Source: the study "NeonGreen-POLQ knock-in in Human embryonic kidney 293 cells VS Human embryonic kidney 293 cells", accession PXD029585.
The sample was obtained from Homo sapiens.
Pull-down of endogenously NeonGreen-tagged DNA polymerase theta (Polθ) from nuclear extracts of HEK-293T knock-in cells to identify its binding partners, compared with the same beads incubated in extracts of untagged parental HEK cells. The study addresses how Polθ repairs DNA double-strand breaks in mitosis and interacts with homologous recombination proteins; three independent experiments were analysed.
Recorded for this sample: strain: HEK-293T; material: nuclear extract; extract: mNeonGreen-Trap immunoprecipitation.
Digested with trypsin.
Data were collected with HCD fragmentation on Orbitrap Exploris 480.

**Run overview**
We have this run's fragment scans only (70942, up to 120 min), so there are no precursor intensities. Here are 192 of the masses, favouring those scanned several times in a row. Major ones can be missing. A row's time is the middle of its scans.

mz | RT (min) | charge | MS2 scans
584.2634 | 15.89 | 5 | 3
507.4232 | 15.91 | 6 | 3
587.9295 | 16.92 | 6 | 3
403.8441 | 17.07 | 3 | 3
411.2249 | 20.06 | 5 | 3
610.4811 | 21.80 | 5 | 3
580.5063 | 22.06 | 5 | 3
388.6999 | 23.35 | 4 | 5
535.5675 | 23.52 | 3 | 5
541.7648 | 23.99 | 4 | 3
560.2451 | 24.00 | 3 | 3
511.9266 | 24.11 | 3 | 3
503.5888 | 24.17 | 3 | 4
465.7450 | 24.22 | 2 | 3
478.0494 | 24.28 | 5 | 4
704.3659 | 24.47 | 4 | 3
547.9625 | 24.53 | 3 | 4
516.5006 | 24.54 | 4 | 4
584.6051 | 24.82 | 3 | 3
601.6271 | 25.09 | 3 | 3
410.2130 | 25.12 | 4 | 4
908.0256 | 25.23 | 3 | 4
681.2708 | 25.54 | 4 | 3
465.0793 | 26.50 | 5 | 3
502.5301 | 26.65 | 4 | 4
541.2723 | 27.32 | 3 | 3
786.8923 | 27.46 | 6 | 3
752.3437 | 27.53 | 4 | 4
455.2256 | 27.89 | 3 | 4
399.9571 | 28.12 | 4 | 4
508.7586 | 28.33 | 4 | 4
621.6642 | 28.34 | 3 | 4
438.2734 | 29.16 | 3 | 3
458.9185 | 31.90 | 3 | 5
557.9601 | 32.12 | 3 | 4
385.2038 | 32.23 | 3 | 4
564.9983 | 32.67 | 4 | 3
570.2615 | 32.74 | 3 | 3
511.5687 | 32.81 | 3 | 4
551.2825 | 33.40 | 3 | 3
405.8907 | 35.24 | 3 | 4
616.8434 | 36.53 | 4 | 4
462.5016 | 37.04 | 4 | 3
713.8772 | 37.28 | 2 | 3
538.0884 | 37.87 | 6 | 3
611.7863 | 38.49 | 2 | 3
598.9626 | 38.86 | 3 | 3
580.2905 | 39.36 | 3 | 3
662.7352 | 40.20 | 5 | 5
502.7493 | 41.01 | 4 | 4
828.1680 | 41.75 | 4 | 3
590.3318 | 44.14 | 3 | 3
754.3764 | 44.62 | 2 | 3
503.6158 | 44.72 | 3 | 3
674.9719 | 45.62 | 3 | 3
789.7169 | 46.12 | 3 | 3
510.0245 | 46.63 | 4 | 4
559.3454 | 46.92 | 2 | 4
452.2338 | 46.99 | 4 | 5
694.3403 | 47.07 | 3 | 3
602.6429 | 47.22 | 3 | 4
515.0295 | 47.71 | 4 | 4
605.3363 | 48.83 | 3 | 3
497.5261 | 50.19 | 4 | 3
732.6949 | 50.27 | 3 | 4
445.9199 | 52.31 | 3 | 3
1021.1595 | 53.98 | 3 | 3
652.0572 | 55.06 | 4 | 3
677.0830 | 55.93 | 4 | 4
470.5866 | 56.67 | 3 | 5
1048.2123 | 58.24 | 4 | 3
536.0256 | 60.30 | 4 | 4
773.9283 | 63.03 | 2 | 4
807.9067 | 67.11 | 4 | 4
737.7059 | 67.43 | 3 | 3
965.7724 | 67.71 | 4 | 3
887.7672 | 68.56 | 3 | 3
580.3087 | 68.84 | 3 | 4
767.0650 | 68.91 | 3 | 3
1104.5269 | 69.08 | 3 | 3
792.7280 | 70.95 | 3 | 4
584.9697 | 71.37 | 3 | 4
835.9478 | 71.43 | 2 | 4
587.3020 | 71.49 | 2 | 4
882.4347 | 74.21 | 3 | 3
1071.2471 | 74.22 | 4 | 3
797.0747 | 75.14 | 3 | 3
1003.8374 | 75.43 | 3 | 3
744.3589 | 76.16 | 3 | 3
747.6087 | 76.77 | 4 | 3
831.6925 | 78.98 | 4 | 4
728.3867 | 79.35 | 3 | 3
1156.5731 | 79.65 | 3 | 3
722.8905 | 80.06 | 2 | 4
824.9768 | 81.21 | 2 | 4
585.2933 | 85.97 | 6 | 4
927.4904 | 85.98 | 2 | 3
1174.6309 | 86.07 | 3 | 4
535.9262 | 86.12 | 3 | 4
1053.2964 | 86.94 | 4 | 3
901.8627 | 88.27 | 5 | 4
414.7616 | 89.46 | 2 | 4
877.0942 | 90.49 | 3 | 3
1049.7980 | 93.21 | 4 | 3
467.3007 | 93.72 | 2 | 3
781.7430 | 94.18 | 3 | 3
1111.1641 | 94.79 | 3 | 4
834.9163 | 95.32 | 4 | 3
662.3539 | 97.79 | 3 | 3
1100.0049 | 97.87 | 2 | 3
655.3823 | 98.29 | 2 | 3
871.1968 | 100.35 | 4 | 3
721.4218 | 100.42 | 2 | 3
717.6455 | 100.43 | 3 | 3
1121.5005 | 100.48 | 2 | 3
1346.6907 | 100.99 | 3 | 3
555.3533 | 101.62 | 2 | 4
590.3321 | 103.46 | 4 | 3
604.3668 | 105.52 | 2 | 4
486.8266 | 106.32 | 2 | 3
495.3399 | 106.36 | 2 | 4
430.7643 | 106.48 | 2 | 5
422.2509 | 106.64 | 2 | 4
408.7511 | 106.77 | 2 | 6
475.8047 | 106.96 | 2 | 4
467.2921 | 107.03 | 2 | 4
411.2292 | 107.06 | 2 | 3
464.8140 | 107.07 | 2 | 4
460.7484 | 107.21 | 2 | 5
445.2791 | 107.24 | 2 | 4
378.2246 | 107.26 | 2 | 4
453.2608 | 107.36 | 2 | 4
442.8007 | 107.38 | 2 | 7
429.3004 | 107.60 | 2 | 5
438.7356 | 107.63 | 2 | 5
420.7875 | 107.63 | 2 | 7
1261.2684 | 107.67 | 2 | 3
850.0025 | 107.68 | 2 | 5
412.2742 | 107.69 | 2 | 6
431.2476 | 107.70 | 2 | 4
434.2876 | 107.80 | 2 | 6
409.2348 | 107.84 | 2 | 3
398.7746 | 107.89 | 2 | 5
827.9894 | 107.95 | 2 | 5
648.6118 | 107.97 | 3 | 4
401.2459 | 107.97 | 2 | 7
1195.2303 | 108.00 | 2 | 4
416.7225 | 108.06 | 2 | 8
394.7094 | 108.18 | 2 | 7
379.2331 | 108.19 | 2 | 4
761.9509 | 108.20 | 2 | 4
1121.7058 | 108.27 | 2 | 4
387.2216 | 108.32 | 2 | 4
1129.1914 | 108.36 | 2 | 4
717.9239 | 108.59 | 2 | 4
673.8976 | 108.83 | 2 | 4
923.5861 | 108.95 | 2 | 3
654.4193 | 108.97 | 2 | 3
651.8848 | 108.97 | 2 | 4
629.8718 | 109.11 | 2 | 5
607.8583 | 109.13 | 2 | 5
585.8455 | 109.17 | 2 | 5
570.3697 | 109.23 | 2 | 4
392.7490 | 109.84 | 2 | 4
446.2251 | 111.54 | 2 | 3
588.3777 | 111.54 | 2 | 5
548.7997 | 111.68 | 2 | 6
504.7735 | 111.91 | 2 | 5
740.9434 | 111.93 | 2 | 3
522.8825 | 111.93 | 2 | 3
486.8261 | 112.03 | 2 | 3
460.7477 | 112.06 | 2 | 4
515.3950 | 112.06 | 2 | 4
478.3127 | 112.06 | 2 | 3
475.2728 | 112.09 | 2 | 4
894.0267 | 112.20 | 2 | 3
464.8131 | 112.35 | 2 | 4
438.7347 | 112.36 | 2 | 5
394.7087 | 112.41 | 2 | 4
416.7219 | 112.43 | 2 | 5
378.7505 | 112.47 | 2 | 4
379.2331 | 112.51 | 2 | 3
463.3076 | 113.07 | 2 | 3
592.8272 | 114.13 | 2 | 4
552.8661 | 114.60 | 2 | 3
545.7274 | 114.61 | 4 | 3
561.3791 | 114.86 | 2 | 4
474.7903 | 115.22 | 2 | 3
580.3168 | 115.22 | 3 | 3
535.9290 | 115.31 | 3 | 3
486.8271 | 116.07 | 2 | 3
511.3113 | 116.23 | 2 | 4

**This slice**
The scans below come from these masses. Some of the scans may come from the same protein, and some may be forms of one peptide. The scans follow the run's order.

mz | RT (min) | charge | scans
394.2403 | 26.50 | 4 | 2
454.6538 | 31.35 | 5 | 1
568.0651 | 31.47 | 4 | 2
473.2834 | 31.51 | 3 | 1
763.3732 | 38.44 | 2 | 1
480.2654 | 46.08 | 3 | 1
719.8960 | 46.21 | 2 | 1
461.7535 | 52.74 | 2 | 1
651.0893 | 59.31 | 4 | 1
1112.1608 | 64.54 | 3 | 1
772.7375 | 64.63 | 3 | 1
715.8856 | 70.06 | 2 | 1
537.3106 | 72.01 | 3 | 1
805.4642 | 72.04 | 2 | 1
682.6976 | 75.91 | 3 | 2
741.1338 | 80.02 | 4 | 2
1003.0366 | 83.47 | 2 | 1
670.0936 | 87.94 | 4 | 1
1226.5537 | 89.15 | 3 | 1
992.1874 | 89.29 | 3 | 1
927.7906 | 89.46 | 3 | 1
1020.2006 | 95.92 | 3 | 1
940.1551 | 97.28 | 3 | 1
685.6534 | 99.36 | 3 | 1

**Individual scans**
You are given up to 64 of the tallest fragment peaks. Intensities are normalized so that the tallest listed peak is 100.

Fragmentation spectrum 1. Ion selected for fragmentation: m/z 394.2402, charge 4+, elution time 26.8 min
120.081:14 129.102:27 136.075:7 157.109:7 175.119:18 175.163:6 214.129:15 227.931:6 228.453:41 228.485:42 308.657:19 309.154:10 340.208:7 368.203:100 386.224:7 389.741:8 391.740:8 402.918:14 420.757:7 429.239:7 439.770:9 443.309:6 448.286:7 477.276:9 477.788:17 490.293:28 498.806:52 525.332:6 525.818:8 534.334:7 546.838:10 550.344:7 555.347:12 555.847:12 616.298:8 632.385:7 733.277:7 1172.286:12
First choice: RGPGPLTLTRPRPR
Probability correct: 0.99
Marked peaks:
y1 175.119
y4 525.332
y6^2 391.740
y7^2 448.286
y8^2 498.806
y9^2 555.347
y10^3 402.918
y11^2 632.385
b2 214.129
b4 368.203
y1-18 157.109
y7-17^2 439.770
y8-17^2 490.293
y9-17^2 546.838
a4 340.208
precursor-18^4 389.741
internal-GPGP 309.154
y9^2 13C 555.847

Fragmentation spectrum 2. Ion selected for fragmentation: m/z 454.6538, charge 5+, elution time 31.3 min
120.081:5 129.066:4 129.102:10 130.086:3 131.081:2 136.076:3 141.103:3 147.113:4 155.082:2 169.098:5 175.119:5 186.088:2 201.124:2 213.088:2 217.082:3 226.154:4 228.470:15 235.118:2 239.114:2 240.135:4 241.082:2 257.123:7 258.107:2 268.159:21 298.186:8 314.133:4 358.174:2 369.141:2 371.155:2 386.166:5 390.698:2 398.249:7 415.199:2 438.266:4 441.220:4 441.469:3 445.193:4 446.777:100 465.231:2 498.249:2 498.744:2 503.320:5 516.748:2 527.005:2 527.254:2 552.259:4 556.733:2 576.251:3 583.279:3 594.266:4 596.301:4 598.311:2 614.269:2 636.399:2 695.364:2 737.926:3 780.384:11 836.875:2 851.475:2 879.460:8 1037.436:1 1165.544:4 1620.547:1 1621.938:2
First choice: AGQEPSPKPGTDVIPAAPRKPR
Probability correct: 0.90
Marked peaks:
y1 175.119
y7^2 398.249
y8^2 446.777
y8^3 298.186
y9^2 503.320
y14^2 737.926
b2 129.066
b3 257.123
b4 386.166
b12 1165.544
b12^2 583.279
y5-17 636.399
y8-17^2 438.266
b3-18 239.114
b4-17 369.141
a4 358.174
internal-PA-28 141.103
internal-PG 155.082
internal-PA 169.098
internal-GQ 186.088
internal-TD 217.082
internal-PK 226.154
internal-PAA 240.135
internal-QE 258.107
internal-EPS 314.133
internal-PGTD 371.155
internal-PKPGTD 596.301

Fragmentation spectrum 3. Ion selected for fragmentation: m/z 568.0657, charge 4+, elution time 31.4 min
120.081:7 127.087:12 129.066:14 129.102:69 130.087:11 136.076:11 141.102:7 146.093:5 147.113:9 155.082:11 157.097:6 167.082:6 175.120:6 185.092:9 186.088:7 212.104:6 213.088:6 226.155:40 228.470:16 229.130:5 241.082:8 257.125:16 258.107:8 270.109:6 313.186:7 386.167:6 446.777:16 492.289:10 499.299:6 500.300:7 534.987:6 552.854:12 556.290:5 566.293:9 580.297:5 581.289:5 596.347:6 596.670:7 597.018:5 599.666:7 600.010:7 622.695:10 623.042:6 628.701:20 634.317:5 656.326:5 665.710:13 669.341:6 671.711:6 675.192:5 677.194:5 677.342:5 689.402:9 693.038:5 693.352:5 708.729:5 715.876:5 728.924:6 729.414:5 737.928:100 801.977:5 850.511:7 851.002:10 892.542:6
The same neutral mass as scan 2, in a different charge state and at about the same time. Recurring here: that scan's b2, b3, b4, y1, y8^2 and y14^2.
First choice: AGQEPSPKPGTDVIPAAPRKPR
Probability correct: 0.99
Marked peaks:
y1 175.120
y8 892.542
y8^2 446.777
y10^2 552.854
y13^2 689.402
y14^2 737.928
y14^3 492.289
y15^2 801.977
y15^3 534.987
y16^2 850.511
y17^3 596.347
y18^3 628.701
y19^3 671.711
b2 129.066
b3 257.125
b4 386.167
y14-18^2 728.924
y14-17^2 729.414
a3 229.130
internal-SPK 313.186

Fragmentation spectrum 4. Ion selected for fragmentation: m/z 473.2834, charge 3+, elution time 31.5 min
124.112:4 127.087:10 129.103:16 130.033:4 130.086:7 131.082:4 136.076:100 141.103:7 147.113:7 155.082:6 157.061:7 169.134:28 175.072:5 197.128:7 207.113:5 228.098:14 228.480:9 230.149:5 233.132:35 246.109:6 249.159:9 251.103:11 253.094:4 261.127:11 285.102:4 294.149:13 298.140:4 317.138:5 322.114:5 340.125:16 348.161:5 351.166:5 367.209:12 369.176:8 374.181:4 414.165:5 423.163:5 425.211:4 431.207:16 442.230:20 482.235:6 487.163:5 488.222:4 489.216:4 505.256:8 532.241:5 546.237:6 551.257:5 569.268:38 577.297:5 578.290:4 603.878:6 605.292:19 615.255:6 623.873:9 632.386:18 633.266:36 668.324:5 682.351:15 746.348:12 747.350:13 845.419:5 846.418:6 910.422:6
First choice: GPGPLTLTRPRPR
Probability correct: 0.60
Marked peaks:
y10^2 603.878
y11^2 632.386
b2 155.082
y11-17^2 623.873
a2 127.087
Likely co-fragmented peptide: M(ox)LSSAYISDHM(ox)K, 3+, precursor 472.22. Ions: y1 147.113, b2 261.127, y2 294.149, b3 348.161, y3 431.207, y4 546.237, y5 633.266, y6 746.348

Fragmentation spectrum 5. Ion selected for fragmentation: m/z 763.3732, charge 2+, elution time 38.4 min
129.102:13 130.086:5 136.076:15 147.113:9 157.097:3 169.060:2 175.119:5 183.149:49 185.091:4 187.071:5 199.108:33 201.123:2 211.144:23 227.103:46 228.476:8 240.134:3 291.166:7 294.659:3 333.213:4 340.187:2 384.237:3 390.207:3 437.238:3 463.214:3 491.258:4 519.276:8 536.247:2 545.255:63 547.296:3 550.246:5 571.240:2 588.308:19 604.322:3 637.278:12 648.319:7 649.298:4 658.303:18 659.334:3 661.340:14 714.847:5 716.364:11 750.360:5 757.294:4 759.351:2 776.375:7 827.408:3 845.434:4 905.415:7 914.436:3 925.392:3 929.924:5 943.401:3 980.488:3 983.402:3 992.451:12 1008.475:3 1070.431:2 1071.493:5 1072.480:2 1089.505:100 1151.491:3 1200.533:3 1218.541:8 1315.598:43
First choice: PLPEPSEQEGESVK
Probability correct: 0.99
Marked peaks:
y1 147.113
y3 333.213
y5 519.276
y6 648.319
y7 776.375
y8 905.415
y9 992.451
y10 1089.505
y10^2 545.255
y11 1218.541
y12 1315.598
y12^2 658.303
y13^2 714.847
b2 211.144
b4 437.238
b7 750.360
y1-18 129.102
y1-17 130.086
y7-17 759.351
y10-18 1071.493
y10-17 1072.480
y10-18^2 536.247
y11-18 1200.533
y12-18^2 649.298
a2 183.149
internal-PS-28 157.097
internal-EG-18 169.060
internal-PS 185.091
internal-EG 187.071
internal-PE-28 199.108
internal-PE 227.103
internal-LPE 340.187

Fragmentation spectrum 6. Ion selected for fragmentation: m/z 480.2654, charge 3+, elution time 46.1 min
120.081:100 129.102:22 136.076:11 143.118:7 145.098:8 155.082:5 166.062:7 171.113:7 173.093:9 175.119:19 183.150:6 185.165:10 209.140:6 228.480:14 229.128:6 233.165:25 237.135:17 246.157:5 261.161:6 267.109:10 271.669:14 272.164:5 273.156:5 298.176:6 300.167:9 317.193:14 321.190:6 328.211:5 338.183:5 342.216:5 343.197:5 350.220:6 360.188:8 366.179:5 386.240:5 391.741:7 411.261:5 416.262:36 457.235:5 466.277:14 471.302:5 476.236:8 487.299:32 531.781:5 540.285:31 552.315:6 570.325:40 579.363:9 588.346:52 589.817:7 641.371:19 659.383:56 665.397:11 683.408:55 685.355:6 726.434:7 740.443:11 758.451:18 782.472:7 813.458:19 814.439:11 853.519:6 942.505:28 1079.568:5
First choice: FLVHESFLYRK
Probability correct: 0.99
Marked peaks:
y3 466.277
y4 579.363
y5 726.434
y6 813.458
y7 942.505
y8 1079.568
y8^2 540.285
y9^2 589.817
b2 261.161
y1-18 129.102
y8-17^2 531.781
b3-18 342.216
a2 233.165
internal-LVH 350.220
internal-VHE 366.179
imm. F 120.081
imm. Y 136.076
Likely co-fragmented peptide: SGKSPILVATAVAAR, 3+, precursor 480.96. Ions: y1 175.119, y2 246.157, b3 273.156, y3 317.193, b4 360.188, y4 416.262, y5 487.299, b6 570.325, y6 588.346, y7 659.383, b7 683.408, y8 758.451, b8 782.472, b9 853.519

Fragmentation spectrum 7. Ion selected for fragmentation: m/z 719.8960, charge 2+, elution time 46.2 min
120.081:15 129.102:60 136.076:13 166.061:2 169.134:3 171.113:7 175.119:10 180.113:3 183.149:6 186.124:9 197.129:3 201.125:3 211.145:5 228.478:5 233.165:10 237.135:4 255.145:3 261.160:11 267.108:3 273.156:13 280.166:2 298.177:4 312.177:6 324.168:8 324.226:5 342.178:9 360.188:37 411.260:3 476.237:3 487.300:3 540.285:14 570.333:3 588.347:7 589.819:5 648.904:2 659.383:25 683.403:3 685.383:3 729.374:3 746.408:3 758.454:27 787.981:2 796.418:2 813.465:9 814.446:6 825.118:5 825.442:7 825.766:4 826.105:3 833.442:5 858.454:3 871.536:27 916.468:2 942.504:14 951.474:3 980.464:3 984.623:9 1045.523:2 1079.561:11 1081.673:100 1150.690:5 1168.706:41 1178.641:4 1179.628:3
The same neutral mass as scan 6, at another charge and at about the same time. Recurring here: scan 6's b2, y6, y7, y8, y8^2 and y9^2.
First choice: FLVHESFLYRK
Probability correct: 0.90
Marked peaks:
y6 813.465
y7 942.504
y8 1079.561
y8^2 540.285
y9 1178.641
y9^2 589.819
b2 261.160
y1-18 129.102
a2 233.165
imm. F 120.081
imm. Y 136.076

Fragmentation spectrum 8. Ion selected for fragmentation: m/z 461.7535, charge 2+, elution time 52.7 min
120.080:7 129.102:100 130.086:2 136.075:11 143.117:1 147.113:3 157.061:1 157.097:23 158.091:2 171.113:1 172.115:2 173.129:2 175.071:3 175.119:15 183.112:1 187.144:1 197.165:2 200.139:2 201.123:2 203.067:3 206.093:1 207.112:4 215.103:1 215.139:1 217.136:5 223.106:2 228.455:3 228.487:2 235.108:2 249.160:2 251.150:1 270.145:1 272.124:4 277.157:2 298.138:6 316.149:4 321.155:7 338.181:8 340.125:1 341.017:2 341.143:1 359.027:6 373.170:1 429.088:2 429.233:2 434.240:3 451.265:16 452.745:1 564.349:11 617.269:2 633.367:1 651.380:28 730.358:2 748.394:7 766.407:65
First choice: GVDSLLYR
Probability correct: 0.99
Marked peaks:
y1 175.119
y2 338.181
y3 451.265
y4 564.349
y5 651.380
y6 766.407
b2 157.097
b3 272.124
y1-17 158.091
y2-17 321.155
y3-17 434.240
y5-18 633.367
b4-18 341.143
a2 129.102
precursor-18^2 452.745
internal-SL-28 173.129
internal-DS-28 175.071
internal-SL-18 183.112
internal-SL 201.123
internal-DS 203.067
internal-VD 215.103
internal-DSL-18 298.138
internal-DSL 316.149
internal-DSLL 429.233
imm. Y 136.075

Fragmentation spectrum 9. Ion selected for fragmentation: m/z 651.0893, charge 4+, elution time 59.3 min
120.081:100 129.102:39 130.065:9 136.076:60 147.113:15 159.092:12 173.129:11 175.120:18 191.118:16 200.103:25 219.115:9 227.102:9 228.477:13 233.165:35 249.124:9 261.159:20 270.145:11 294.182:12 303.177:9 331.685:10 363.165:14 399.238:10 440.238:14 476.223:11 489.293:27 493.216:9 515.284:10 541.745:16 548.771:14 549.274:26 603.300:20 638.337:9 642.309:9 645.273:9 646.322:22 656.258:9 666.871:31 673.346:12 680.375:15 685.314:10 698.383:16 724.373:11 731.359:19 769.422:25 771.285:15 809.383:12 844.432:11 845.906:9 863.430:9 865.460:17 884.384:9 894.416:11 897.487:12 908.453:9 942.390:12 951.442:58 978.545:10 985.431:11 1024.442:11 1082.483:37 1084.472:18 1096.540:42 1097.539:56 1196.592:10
First choice: ERLPTTAQQEDPEKIQVQLCFK
Probability correct: 0.99
Marked peaks:
y1 147.113
y2 294.182
y5 638.337
y7 865.460
y8 978.545
y11^2 666.871
b3 399.238
b6 698.383
b7 769.422
b8 897.487
y1-18 129.102
y15-17^2 908.453
b3-18^2 191.118
b6-18 680.375
b8-18^2 440.238
imm. F 120.081

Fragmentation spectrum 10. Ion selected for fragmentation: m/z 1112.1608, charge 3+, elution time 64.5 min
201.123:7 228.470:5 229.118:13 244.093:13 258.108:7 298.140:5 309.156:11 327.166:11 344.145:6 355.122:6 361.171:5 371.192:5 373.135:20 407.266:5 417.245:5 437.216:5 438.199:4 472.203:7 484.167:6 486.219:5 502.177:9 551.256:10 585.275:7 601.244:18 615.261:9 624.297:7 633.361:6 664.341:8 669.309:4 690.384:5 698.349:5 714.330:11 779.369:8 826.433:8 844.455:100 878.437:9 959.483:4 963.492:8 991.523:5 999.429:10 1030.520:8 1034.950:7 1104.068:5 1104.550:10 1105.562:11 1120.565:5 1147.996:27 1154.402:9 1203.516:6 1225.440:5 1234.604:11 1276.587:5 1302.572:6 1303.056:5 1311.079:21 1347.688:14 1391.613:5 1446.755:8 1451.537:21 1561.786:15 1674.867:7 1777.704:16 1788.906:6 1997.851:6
First choice: VEDQELPTQPEAPDEHQDMDADPGGPEFLK
Probability correct: 0.99
Marked peaks:
y3 407.266
y5 633.361
y6 690.384
y8 844.455
y9 959.483
y10 1030.520
y12 1276.587
y13 1391.613
y18 1997.851
y18^2 999.429
y19^2 1034.950
y21^2 1147.996
y24^2 1311.079
b2 229.118
b3 344.145
b4 472.203
b5 601.244
b6 714.330
y22-17^2 1203.516
y24-17^2 1302.572
a2 201.123
internal-DQ 244.093
internal-QE 258.108
internal-PEA 298.140
internal-PGGP 309.156
internal-PTQ 327.166
internal-EDQ-18 355.122
internal-QEL 371.192
internal-EDQ 373.135
internal-PGGPE 438.199
internal-DQEL 486.219
internal-EDQE 502.177
internal-PTQPEA 624.297

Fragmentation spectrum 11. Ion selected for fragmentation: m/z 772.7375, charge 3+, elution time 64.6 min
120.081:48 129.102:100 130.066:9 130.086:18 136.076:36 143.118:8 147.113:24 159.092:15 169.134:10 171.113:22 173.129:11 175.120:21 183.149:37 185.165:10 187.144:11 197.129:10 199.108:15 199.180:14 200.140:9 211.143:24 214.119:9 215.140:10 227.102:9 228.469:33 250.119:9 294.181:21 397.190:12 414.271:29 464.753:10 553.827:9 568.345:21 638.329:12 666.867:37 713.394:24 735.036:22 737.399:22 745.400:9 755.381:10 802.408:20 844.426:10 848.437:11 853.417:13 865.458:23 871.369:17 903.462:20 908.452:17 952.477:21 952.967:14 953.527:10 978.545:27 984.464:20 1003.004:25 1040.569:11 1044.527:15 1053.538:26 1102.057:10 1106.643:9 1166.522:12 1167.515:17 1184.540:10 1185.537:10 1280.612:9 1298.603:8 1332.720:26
Relative to scan 9, this peptide measures about 285.14 Da lighter. Recurring here: scan 9's y1, y2, y5, y7, y8 and y11^2.
First choice: LPTTAQQEDPEKIQVQLCFK
Probability correct: 0.99
Marked peaks:
y1 147.113
y2 294.181
y3 397.190
y5 638.329
y6 737.399
y7 865.458
y8 978.545
y9 1106.643
y9^2 553.827
y11 1332.720
y11^2 666.867
y16^2 952.477
y17^2 1003.004
y18^2 1053.538
y19^2 1102.057
y19^3 735.036
b2 211.143
b9 984.464
y1-18 129.102
y1-17 130.086
y7-17 848.437
y14-17^2 844.426
y15-17^2 908.452
y18-18^2 1044.527
a2 183.149
internal-PT-28 171.113
internal-PT 199.108
internal-PE 227.102
imm. F 120.081

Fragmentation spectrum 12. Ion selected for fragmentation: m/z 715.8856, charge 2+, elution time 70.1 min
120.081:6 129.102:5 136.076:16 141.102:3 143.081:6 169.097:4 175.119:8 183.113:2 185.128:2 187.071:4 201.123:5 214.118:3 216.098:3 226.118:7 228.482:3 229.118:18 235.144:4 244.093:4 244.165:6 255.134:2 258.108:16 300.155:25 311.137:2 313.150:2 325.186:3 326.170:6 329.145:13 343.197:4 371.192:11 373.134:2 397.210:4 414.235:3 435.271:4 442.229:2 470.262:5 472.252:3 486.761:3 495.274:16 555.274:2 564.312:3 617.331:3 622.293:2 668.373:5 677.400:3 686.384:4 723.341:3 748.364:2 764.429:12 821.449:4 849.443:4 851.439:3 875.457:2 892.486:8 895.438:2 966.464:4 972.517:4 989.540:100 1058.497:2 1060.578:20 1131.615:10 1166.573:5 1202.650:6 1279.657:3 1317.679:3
First choice: LDAAAPQSLEFLR
Probability correct: 0.99
Marked peaks:
y1 175.119
y3 435.271
y4 564.312
y5 677.400
y6 764.429
y7 892.486
y8 989.540
y8^2 495.274
y9 1060.578
y10 1131.615
y11 1202.650
y12 1317.679
b2 229.118
b3 300.155
b4 371.192
b5 442.229
y7-17 875.457
y8-17 972.517
y8-17^2 486.761
b9-18 849.443
a2 201.123
a4 343.197
a5 414.235
internal-AP-28 141.102
internal-AA 143.081
internal-AP 169.097
internal-DA 187.071
internal-AAA 214.118
internal-QS 216.098
internal-PQ 226.118
internal-DAA 258.108
internal-PQS 313.150
internal-DAAA 329.145
internal-PQSLE 555.274
imm. F 120.081

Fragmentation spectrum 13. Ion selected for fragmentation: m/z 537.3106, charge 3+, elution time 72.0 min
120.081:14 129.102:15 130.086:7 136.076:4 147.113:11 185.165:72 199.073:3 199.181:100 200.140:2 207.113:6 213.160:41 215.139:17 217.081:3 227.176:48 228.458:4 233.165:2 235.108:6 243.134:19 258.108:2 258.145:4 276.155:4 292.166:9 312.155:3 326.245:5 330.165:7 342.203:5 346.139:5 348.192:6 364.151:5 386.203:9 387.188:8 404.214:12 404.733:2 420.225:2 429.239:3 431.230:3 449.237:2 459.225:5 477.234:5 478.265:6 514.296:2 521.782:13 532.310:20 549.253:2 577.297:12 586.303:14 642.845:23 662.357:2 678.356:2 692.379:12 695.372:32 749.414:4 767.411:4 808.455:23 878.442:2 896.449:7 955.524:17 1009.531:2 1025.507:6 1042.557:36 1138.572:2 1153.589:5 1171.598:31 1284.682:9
First choice: LLVLESFLYKQEK
Probability correct: 0.99
Marked peaks:
y1 147.113
y2 276.155
y3 404.214
y4 532.310
y5 695.372
y5^2 348.192
y6 808.455
y6^2 404.733
y7 955.524
y7^2 478.265
y8 1042.557
y8^2 521.782
y9 1171.598
y9^2 586.303
y10 1284.682
y10^2 642.845
y11^2 692.379
b2 227.176
b3 326.245
y1-18 129.102
y1-17 130.086
y2-18 258.145
y3-18 386.203
y3-17 387.188
y4-18 514.296
y9-18 1153.589
y9-18^2 577.297
a2 199.181
internal-LV-28 185.165
internal-ES-18 199.073
internal-SF-28 207.113
internal-LV 213.160
internal-LE-28 215.139
internal-ES 217.081
internal-SF 235.108
internal-LE 243.134
internal-QE 258.108
internal-YK 292.166
internal-LES-18 312.155
internal-LES 330.165
internal-VLE 342.203
internal-ESF-18 346.139
internal-ESF 364.151
internal-YKQ 420.225
internal-LESF 477.234
imm. F 120.081
imm. Y 136.076

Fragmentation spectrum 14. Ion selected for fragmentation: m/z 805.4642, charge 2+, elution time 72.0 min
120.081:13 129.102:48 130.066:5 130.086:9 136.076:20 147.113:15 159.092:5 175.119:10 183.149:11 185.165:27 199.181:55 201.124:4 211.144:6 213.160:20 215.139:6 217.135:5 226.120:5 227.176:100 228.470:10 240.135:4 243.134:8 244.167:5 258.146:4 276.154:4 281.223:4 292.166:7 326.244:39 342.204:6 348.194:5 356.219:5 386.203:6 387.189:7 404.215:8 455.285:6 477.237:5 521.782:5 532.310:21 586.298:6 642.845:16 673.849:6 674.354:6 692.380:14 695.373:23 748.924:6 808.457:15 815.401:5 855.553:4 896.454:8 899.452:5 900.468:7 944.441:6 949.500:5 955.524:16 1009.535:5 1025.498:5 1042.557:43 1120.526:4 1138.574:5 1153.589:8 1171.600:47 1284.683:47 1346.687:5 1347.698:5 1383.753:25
The same neutral mass as scan 13, at another charge and at about the same time. Shared peaks include scan 13's y7, y8, y8^2, y9, y9^2, y10, y10^2 and y11^2.
First choice: LLVLESFLYKQEK
Probability correct: 0.99
Marked peaks:
y1 147.113
y2 276.154
y3 404.215
y4 532.310
y5 695.373
y6 808.457
y7 955.524
y8 1042.557
y8^2 521.782
y9 1171.600
y9^2 586.298
y10 1284.683
y10^2 642.845
y11 1383.753
y11^2 692.380
y12^2 748.924
b2 227.176
b3 326.244
y1-18 129.102
y1-17 130.086
y2-18 258.146
y3-18 386.203
y3-17 387.189
y9-18 1153.589
a2 199.181
internal-LV-28 185.165
internal-LV 213.160
internal-LE-28 215.139
internal-LE 243.134
internal-YK 292.166
internal-VLE 342.204
internal-SFL 348.194
internal-LVLE 455.285
internal-LESF 477.237
imm. F 120.081
imm. Y 136.076

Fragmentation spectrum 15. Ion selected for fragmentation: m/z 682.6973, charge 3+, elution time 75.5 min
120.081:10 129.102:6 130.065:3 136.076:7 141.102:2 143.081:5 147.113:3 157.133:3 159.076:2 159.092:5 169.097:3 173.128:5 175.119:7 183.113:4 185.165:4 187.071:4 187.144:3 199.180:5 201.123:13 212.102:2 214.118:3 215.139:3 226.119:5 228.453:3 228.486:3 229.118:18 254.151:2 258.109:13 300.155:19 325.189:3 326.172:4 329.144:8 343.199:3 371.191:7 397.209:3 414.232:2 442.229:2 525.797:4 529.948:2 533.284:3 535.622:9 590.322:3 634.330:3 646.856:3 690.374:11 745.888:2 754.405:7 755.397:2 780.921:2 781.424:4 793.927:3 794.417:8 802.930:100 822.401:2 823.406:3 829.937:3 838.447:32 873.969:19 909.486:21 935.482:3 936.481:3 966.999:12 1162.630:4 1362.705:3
Against scan 12, this peptide measures about 615.31 Da heavier. Recurring here: scan 12's b2, b3, b4, b5 and y1. Shifted by that mass, divided by the ion's charge: that scan's y8^2 to 802.930 (y14^2 here).
First choice: LDAAAPQSLEFLRTPFGGR
Probability correct: 0.99
Marked peaks:
y1 175.119
y5 533.284
y6 634.330
y9^2 525.797
y10^2 590.322
y11^2 646.856
y12^2 690.374
y13^2 754.405
y14^2 802.930
y15^2 838.447
y16^2 873.969
y17^2 909.486
y18^2 966.999
b2 229.118
b3 300.155
b4 371.191
b5 442.229
b18^2 936.481
y12-17 1362.705
y13-17^2 745.888
y14-18^2 793.927
y14-17^2 794.417
y15-17^2 829.937
a2 201.123
a4 343.199
a5 414.232
internal-AP-28 141.102
internal-AA 143.081
internal-DA-28 159.076
internal-AP 169.097
internal-DA 187.071
internal-AAA 214.118
internal-PQ 226.119
internal-DAA 258.109
internal-DAAA 329.144
imm. F 120.081

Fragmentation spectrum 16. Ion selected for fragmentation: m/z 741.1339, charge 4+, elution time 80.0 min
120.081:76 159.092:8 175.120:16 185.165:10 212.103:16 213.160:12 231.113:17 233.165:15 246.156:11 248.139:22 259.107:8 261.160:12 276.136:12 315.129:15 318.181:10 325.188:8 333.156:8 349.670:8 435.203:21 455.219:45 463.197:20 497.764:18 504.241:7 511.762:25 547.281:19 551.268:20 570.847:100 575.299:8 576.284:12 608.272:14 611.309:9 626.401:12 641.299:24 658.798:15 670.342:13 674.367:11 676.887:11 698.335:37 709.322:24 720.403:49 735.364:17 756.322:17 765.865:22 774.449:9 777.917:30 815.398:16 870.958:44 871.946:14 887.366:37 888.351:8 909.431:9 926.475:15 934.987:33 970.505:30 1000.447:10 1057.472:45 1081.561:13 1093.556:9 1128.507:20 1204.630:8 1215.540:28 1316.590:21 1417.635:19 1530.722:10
First choice: QREHFPNLAQWDSPDPLRPLEFLR
Probability correct: 0.98
Marked peaks:
y1 175.120
y6 774.449
y9^2 570.847
y11^2 676.887
y12^2 720.403
y13^2 777.917
y14^2 870.958
y15^2 934.987
y16^2 970.505
b4 551.268
b4^2 276.136
b5 698.335
b5^2 349.670
b7 909.431
b7^2 455.219
b8^2 511.762
b9 1093.556
b9^2 547.281
b10^2 611.309
y15-17^2 926.475
a5 670.342
internal-PN 212.103
internal-FL-28 233.165
internal-FL 261.160
internal-PNL 325.188
imm. F 120.081
imm. W 159.092
Likely co-fragmented peptide: QFGFIVLTTSAGIMDHEEAR, 3+, precursor 741.37. Ions: y2 246.156, b3 333.156, y4 504.241, y5 641.299, y6 756.322, y7 887.366, y8 1000.447, y9 1057.472, y10 1128.507, y11 1215.540, y12 1316.590, y13 1417.635, y14 1530.722

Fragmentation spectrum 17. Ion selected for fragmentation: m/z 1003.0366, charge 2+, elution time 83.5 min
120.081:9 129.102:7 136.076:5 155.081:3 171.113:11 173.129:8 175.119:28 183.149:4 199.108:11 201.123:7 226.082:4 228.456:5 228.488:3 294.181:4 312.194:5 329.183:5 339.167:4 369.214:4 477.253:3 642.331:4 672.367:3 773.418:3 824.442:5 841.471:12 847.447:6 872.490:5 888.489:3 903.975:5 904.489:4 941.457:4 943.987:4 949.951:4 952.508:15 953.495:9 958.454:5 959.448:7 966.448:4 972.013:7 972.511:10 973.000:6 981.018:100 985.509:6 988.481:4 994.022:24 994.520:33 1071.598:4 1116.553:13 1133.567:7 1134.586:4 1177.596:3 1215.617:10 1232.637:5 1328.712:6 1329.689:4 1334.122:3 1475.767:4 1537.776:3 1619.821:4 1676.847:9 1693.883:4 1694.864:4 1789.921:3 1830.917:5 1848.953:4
First choice: TPLGGSFLVYESFLYRR
Probability correct: 0.90
Marked peaks:
y1 175.119
y6 841.471
y8 1133.567
y9 1232.637
y14 1693.883
y14^2 847.447
y15^2 903.975
y16^2 952.508
b2 199.108
b3 312.194
b4 369.214
b8 773.418
b9 872.490
b16 1830.917
y3-17 477.253
y6-17 824.442
y7-17 953.495
y8-17 1116.553
y9-17 1215.617
y10-17 1328.712
y11-17 1475.767
y13-17 1619.821
y14-17 1676.847
y15-17 1789.921
y16-17^2 943.987
b3-18 294.181
b7-18 642.331
a2 171.113
precursor-18^2 994.022
precursor-17^2 994.520
imm. F 120.081
imm. Y 136.076

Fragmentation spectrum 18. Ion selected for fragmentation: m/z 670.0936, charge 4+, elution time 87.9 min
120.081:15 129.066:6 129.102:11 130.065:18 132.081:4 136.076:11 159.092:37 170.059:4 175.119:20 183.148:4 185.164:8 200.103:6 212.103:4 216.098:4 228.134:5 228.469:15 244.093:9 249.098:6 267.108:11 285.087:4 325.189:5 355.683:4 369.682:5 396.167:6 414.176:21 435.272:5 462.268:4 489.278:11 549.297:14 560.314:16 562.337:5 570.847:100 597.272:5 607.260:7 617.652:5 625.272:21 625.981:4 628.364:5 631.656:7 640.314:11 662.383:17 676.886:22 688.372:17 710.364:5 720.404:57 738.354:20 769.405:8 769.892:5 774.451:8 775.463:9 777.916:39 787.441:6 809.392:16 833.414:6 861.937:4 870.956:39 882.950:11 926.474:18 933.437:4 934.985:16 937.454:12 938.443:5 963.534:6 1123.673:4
Against scan 16, the neutral mass is about 284.16 Da lighter. The peaks in common include scan 16's y1, y6, y9^2, y11^2, y12^2, y13^2, y14^2 and y15^2. Shifted by that mass, divided by the ion's charge: scan 16's b4 to 267.108 (b2 here), b5 to 414.176 (b3 here), b7 to 625.272 (b5 here), b8^2 to 369.682 (b6^2 here), b9 to 809.392 (b7 here).
First choice: EHFPNLAQWDSPDPLRPLEFLR
Probability correct: 0.99
Marked peaks:
y1 175.119
y3 435.272
y6 774.451
y9^2 570.847
y10^2 628.364
y11^2 676.886
y12^2 720.404
y13^2 777.916
y14^2 870.956
y15^2 934.985
b2 267.108
b3 414.176
b5 625.272
b6 738.354
b6^2 369.682
b7 809.392
b8 937.454
y9-17^2 562.337
y13-17^2 769.405
y15-17^2 926.474
b2-18 249.098
b3-18 396.167
b5-18 607.260
a6 710.364
internal-AQ 200.103
internal-PN 212.103
internal-NL 228.134
internal-PNL 325.189
imm. F 120.081
imm. W 159.092

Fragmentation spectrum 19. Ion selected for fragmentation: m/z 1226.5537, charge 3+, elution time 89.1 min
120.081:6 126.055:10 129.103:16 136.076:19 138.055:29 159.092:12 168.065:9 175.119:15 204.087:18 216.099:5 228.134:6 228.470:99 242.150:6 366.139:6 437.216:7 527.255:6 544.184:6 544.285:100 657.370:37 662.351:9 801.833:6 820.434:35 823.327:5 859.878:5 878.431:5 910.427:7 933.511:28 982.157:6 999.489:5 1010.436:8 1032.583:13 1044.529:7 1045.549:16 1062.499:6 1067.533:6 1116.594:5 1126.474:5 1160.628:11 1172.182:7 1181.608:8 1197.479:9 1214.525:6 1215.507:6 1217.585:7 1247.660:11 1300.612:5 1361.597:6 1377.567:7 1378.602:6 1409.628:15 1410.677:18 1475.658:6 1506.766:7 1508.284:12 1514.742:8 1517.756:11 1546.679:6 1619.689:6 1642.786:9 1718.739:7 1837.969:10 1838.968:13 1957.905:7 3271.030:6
First choice: QGMSHGELSSEAYNQVWEECYSQVLYLPGQSR selected as M+2
Probability correct: 0.90
Marked peaks:
y1 175.119
y5 544.285
y6 657.370
y7 820.434
y8 933.511
y9 1032.583
y10 1160.628
y11 1247.660
y14 1642.786
y16 1957.905
b12 1214.525
b13 1377.567
b15 1619.689
b16 1718.739
b16^2 859.878
y5-17 527.255
y24-18^2 1409.628
b8-17 823.327
b12-17 1197.479
b15-17^2 801.833
internal-SQ 216.099
internal-QV 228.134
internal-HGEL 437.216
imm. Y 136.076
imm. W 159.092

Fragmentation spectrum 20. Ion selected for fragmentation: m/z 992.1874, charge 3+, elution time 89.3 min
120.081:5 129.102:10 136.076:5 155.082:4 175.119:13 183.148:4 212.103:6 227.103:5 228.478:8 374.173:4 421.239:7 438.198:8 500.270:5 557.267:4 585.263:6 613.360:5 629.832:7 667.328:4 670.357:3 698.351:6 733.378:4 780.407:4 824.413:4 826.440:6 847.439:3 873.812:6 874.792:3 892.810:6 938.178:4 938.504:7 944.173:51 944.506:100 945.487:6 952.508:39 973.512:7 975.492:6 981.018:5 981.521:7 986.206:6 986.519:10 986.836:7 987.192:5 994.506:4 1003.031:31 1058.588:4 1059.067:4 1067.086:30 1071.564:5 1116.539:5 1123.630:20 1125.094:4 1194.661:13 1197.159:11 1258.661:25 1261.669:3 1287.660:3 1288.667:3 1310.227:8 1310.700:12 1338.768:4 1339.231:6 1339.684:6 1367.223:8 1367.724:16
Relative to scan 17, the neutral mass is about 969.48 Da heavier. Shared peaks include scan 17's y1, y14^2 and y16^2.
First choice: GSPGGPEFLKTPLGGSFLVYESFLYRR
Probability correct: 0.90
Marked peaks:
y1 175.119
y6^2 421.239
y14^2 847.439
y16^2 952.508
y18^2 1067.086
y19^2 1123.630
y20^2 1197.159
y21^2 1261.669
y22^2 1310.227
y24^2 1367.223
y25^3 944.173
b11 1071.564
b20^2 1003.031
y8-17 1116.539
b16-17^2 733.378
b20-17^2 994.506
precursor-17^3 986.519
internal-PGG 212.103
internal-PEF 374.173
internal-PGGPE 438.198
imm. F 120.081
imm. Y 136.076
y25^3 13C 944.506
y24^2 13C 1367.724

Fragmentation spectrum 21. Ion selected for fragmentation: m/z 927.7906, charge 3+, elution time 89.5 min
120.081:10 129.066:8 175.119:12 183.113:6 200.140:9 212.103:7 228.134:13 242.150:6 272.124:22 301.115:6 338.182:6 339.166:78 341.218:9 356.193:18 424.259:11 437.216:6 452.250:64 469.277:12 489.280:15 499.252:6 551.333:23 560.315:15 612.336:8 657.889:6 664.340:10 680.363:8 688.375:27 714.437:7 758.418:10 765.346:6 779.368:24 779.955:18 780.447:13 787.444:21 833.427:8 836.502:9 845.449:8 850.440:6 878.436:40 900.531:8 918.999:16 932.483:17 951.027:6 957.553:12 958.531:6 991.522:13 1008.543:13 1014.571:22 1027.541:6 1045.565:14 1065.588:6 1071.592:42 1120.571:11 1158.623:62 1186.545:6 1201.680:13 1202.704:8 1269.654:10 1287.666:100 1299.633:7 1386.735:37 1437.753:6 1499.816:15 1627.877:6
First choice: LLNETRDMLESPDFSTVLNTCLNR
Probability correct: 0.60
Marked peaks:
y1 175.119
y7 833.427
y8 932.483
y10 1120.571
b3 341.218
b4-18 452.250
imm. F 120.081

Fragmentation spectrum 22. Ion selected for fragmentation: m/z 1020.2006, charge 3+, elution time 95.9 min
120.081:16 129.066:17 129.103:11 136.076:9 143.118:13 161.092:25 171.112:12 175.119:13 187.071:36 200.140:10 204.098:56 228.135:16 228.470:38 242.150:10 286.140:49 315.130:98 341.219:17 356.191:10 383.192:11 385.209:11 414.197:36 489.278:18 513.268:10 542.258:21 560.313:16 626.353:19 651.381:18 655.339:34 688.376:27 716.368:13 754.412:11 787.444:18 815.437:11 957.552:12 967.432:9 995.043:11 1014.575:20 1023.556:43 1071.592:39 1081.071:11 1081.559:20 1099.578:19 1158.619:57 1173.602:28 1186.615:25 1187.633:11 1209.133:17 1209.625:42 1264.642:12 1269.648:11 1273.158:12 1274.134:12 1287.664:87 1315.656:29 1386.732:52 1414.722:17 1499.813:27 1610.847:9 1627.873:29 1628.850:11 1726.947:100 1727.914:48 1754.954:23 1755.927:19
First choice: AVETLQAGQDGPGSQVDTLLRGVDSLLYR
Probability correct: 0.90
Marked peaks:
y1 175.119
y5 651.381
y18^2 995.043
y19^2 1023.556
y20^2 1081.071
y22^2 1173.602
y23^2 1209.133
y24^2 1273.158
b2 171.112
y24-17^2 1264.642
b4-18 383.192
a2 143.118
imm. Y 136.076
y23^2 13C 1209.625

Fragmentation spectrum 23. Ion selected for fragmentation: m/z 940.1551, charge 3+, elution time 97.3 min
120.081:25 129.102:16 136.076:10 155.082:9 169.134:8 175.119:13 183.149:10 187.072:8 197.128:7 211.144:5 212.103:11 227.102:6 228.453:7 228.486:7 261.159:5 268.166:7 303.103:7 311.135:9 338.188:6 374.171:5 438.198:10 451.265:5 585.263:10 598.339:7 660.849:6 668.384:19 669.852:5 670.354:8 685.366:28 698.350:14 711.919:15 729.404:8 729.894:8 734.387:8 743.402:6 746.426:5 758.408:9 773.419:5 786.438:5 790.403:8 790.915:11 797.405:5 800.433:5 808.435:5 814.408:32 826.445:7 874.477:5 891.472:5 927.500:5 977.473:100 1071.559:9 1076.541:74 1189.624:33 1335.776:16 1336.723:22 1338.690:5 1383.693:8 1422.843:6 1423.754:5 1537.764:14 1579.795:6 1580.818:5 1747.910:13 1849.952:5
First choice: GSPGGPEFLKTPLGGSFLVYESFLYR
Probability correct: 0.90
Marked peaks:
y1 175.119
y2 338.188
y3 451.265
y4 598.339
y5 685.366
y6 814.408
y7 977.473
y8 1076.541
y9 1189.624
y13 1537.764
y15 1747.910
b11 1071.559
b14 1338.690
b14^2 669.852
b14-18^2 660.849
internal-PG 155.082
internal-PL-28 183.149
internal-PL 211.144
internal-PGG 212.103
internal-PE 227.102
internal-FL 261.159
internal-PLG 268.166
internal-PEF 374.171
internal-PGGPE 438.198
internal-PGGPEF 585.263
imm. F 120.081
imm. Y 136.076
b14^2 13C 670.354

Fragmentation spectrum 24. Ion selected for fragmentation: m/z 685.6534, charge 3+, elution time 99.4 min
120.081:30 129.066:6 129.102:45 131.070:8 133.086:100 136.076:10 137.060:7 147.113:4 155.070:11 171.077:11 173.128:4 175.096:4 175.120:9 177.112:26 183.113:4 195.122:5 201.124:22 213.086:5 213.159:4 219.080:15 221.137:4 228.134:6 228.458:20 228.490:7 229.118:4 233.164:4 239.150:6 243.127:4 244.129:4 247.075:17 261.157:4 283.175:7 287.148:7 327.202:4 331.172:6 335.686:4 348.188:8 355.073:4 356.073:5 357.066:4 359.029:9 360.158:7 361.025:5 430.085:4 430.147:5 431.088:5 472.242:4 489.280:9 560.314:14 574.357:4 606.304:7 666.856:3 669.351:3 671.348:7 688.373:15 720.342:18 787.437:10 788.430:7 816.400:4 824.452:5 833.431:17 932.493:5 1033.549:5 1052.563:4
First choice: DMLESPDFSTVLNTCLNR
Probability correct: 0.90
Marked peaks:
y1 175.120
y5 606.304
y6 720.342
y7 833.431
y8 932.493
y9 1033.549
b2 247.075
b3 360.158
y7-17 816.400
a2 219.080
internal-VLN 327.202
imm. F 120.081

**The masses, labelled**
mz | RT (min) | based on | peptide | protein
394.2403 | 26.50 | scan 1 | RGPGPLTLTRPRPR | FLYWCH1
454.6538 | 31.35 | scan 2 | AGQEPSPKPGTDVIPAAPRKPR | FLYWCH1
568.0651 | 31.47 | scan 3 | AGQEPSPKPGTDVIPAAPRKPR | FLYWCH1
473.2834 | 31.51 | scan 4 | GPGPLTLTRPRPR (uncertain) | FLYWCH1, if the peptide is right
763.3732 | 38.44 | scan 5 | PLPEPSEQEGESVK | FLYWCH1 (or a close relative)
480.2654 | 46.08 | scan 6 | FLVHESFLYRK | FLYWCH1
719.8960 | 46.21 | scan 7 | FLVHESFLYRK | FLYWCH1
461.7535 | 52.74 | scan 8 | GVDSLLYR | FLYWCH1
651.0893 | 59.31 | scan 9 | ERLPTTAQQEDPEKIQVQLCFK | FLYWCH1
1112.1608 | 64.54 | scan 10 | VEDQELPTQPEAPDEHQDMDADPGGPEFLK | FLYWCH1
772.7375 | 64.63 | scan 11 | LPTTAQQEDPEKIQVQLCFK | FLYWCH1
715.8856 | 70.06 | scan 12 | LDAAAPQSLEFLR | FLYWCH1
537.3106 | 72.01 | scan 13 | LLVLESFLYKQEK | FLYWCH1
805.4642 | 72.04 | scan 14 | LLVLESFLYKQEK | FLYWCH1
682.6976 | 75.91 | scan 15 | LDAAAPQSLEFLRTPFGGR | FLYWCH1
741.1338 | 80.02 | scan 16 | QREHFPNLAQWDSPDPLRPLEFLR | FLYWCH1
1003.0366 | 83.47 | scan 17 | TPLGGSFLVYESFLYRR | FLYWCH1
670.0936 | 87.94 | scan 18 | EHFPNLAQWDSPDPLRPLEFLR | FLYWCH1
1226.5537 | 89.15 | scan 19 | QGMSHGELSSEAYNQVWEECYSQVLYLPGQSR selected as M+2 | CDC5L
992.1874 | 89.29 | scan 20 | GSPGGPEFLKTPLGGSFLVYESFLYRR | FLYWCH1
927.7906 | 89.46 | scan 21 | LLNETRDMLESPDFSTVLNTCLNR (uncertain) | PEX3, if the peptide is right
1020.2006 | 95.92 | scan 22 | AVETLQAGQDGPGSQVDTLLRGVDSLLYR | FLYWCH1
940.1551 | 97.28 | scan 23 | GSPGGPEFLKTPLGGSFLVYESFLYR | FLYWCH1
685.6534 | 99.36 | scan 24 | DMLESPDFSTVLNTCLNR | PEX3

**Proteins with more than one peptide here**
- Scans 1, 2, 3, 5, 6, 7, 8, 9, 10, 11, 12, 13, 14, 15, 16, 17, 18, 20, 22 and 23: 17 peptides of FLYWCH-type zinc finger-containing protein 1 (FLYWCH1, Q4VC44). These scans cover residues 2-37, 106-137, 347-389, 394-440, 502-528, 579-602, 609-619 and 672-693 of its 716 residues. 1 of the peptides could also come from a close relative. Scan 4 may belong here too.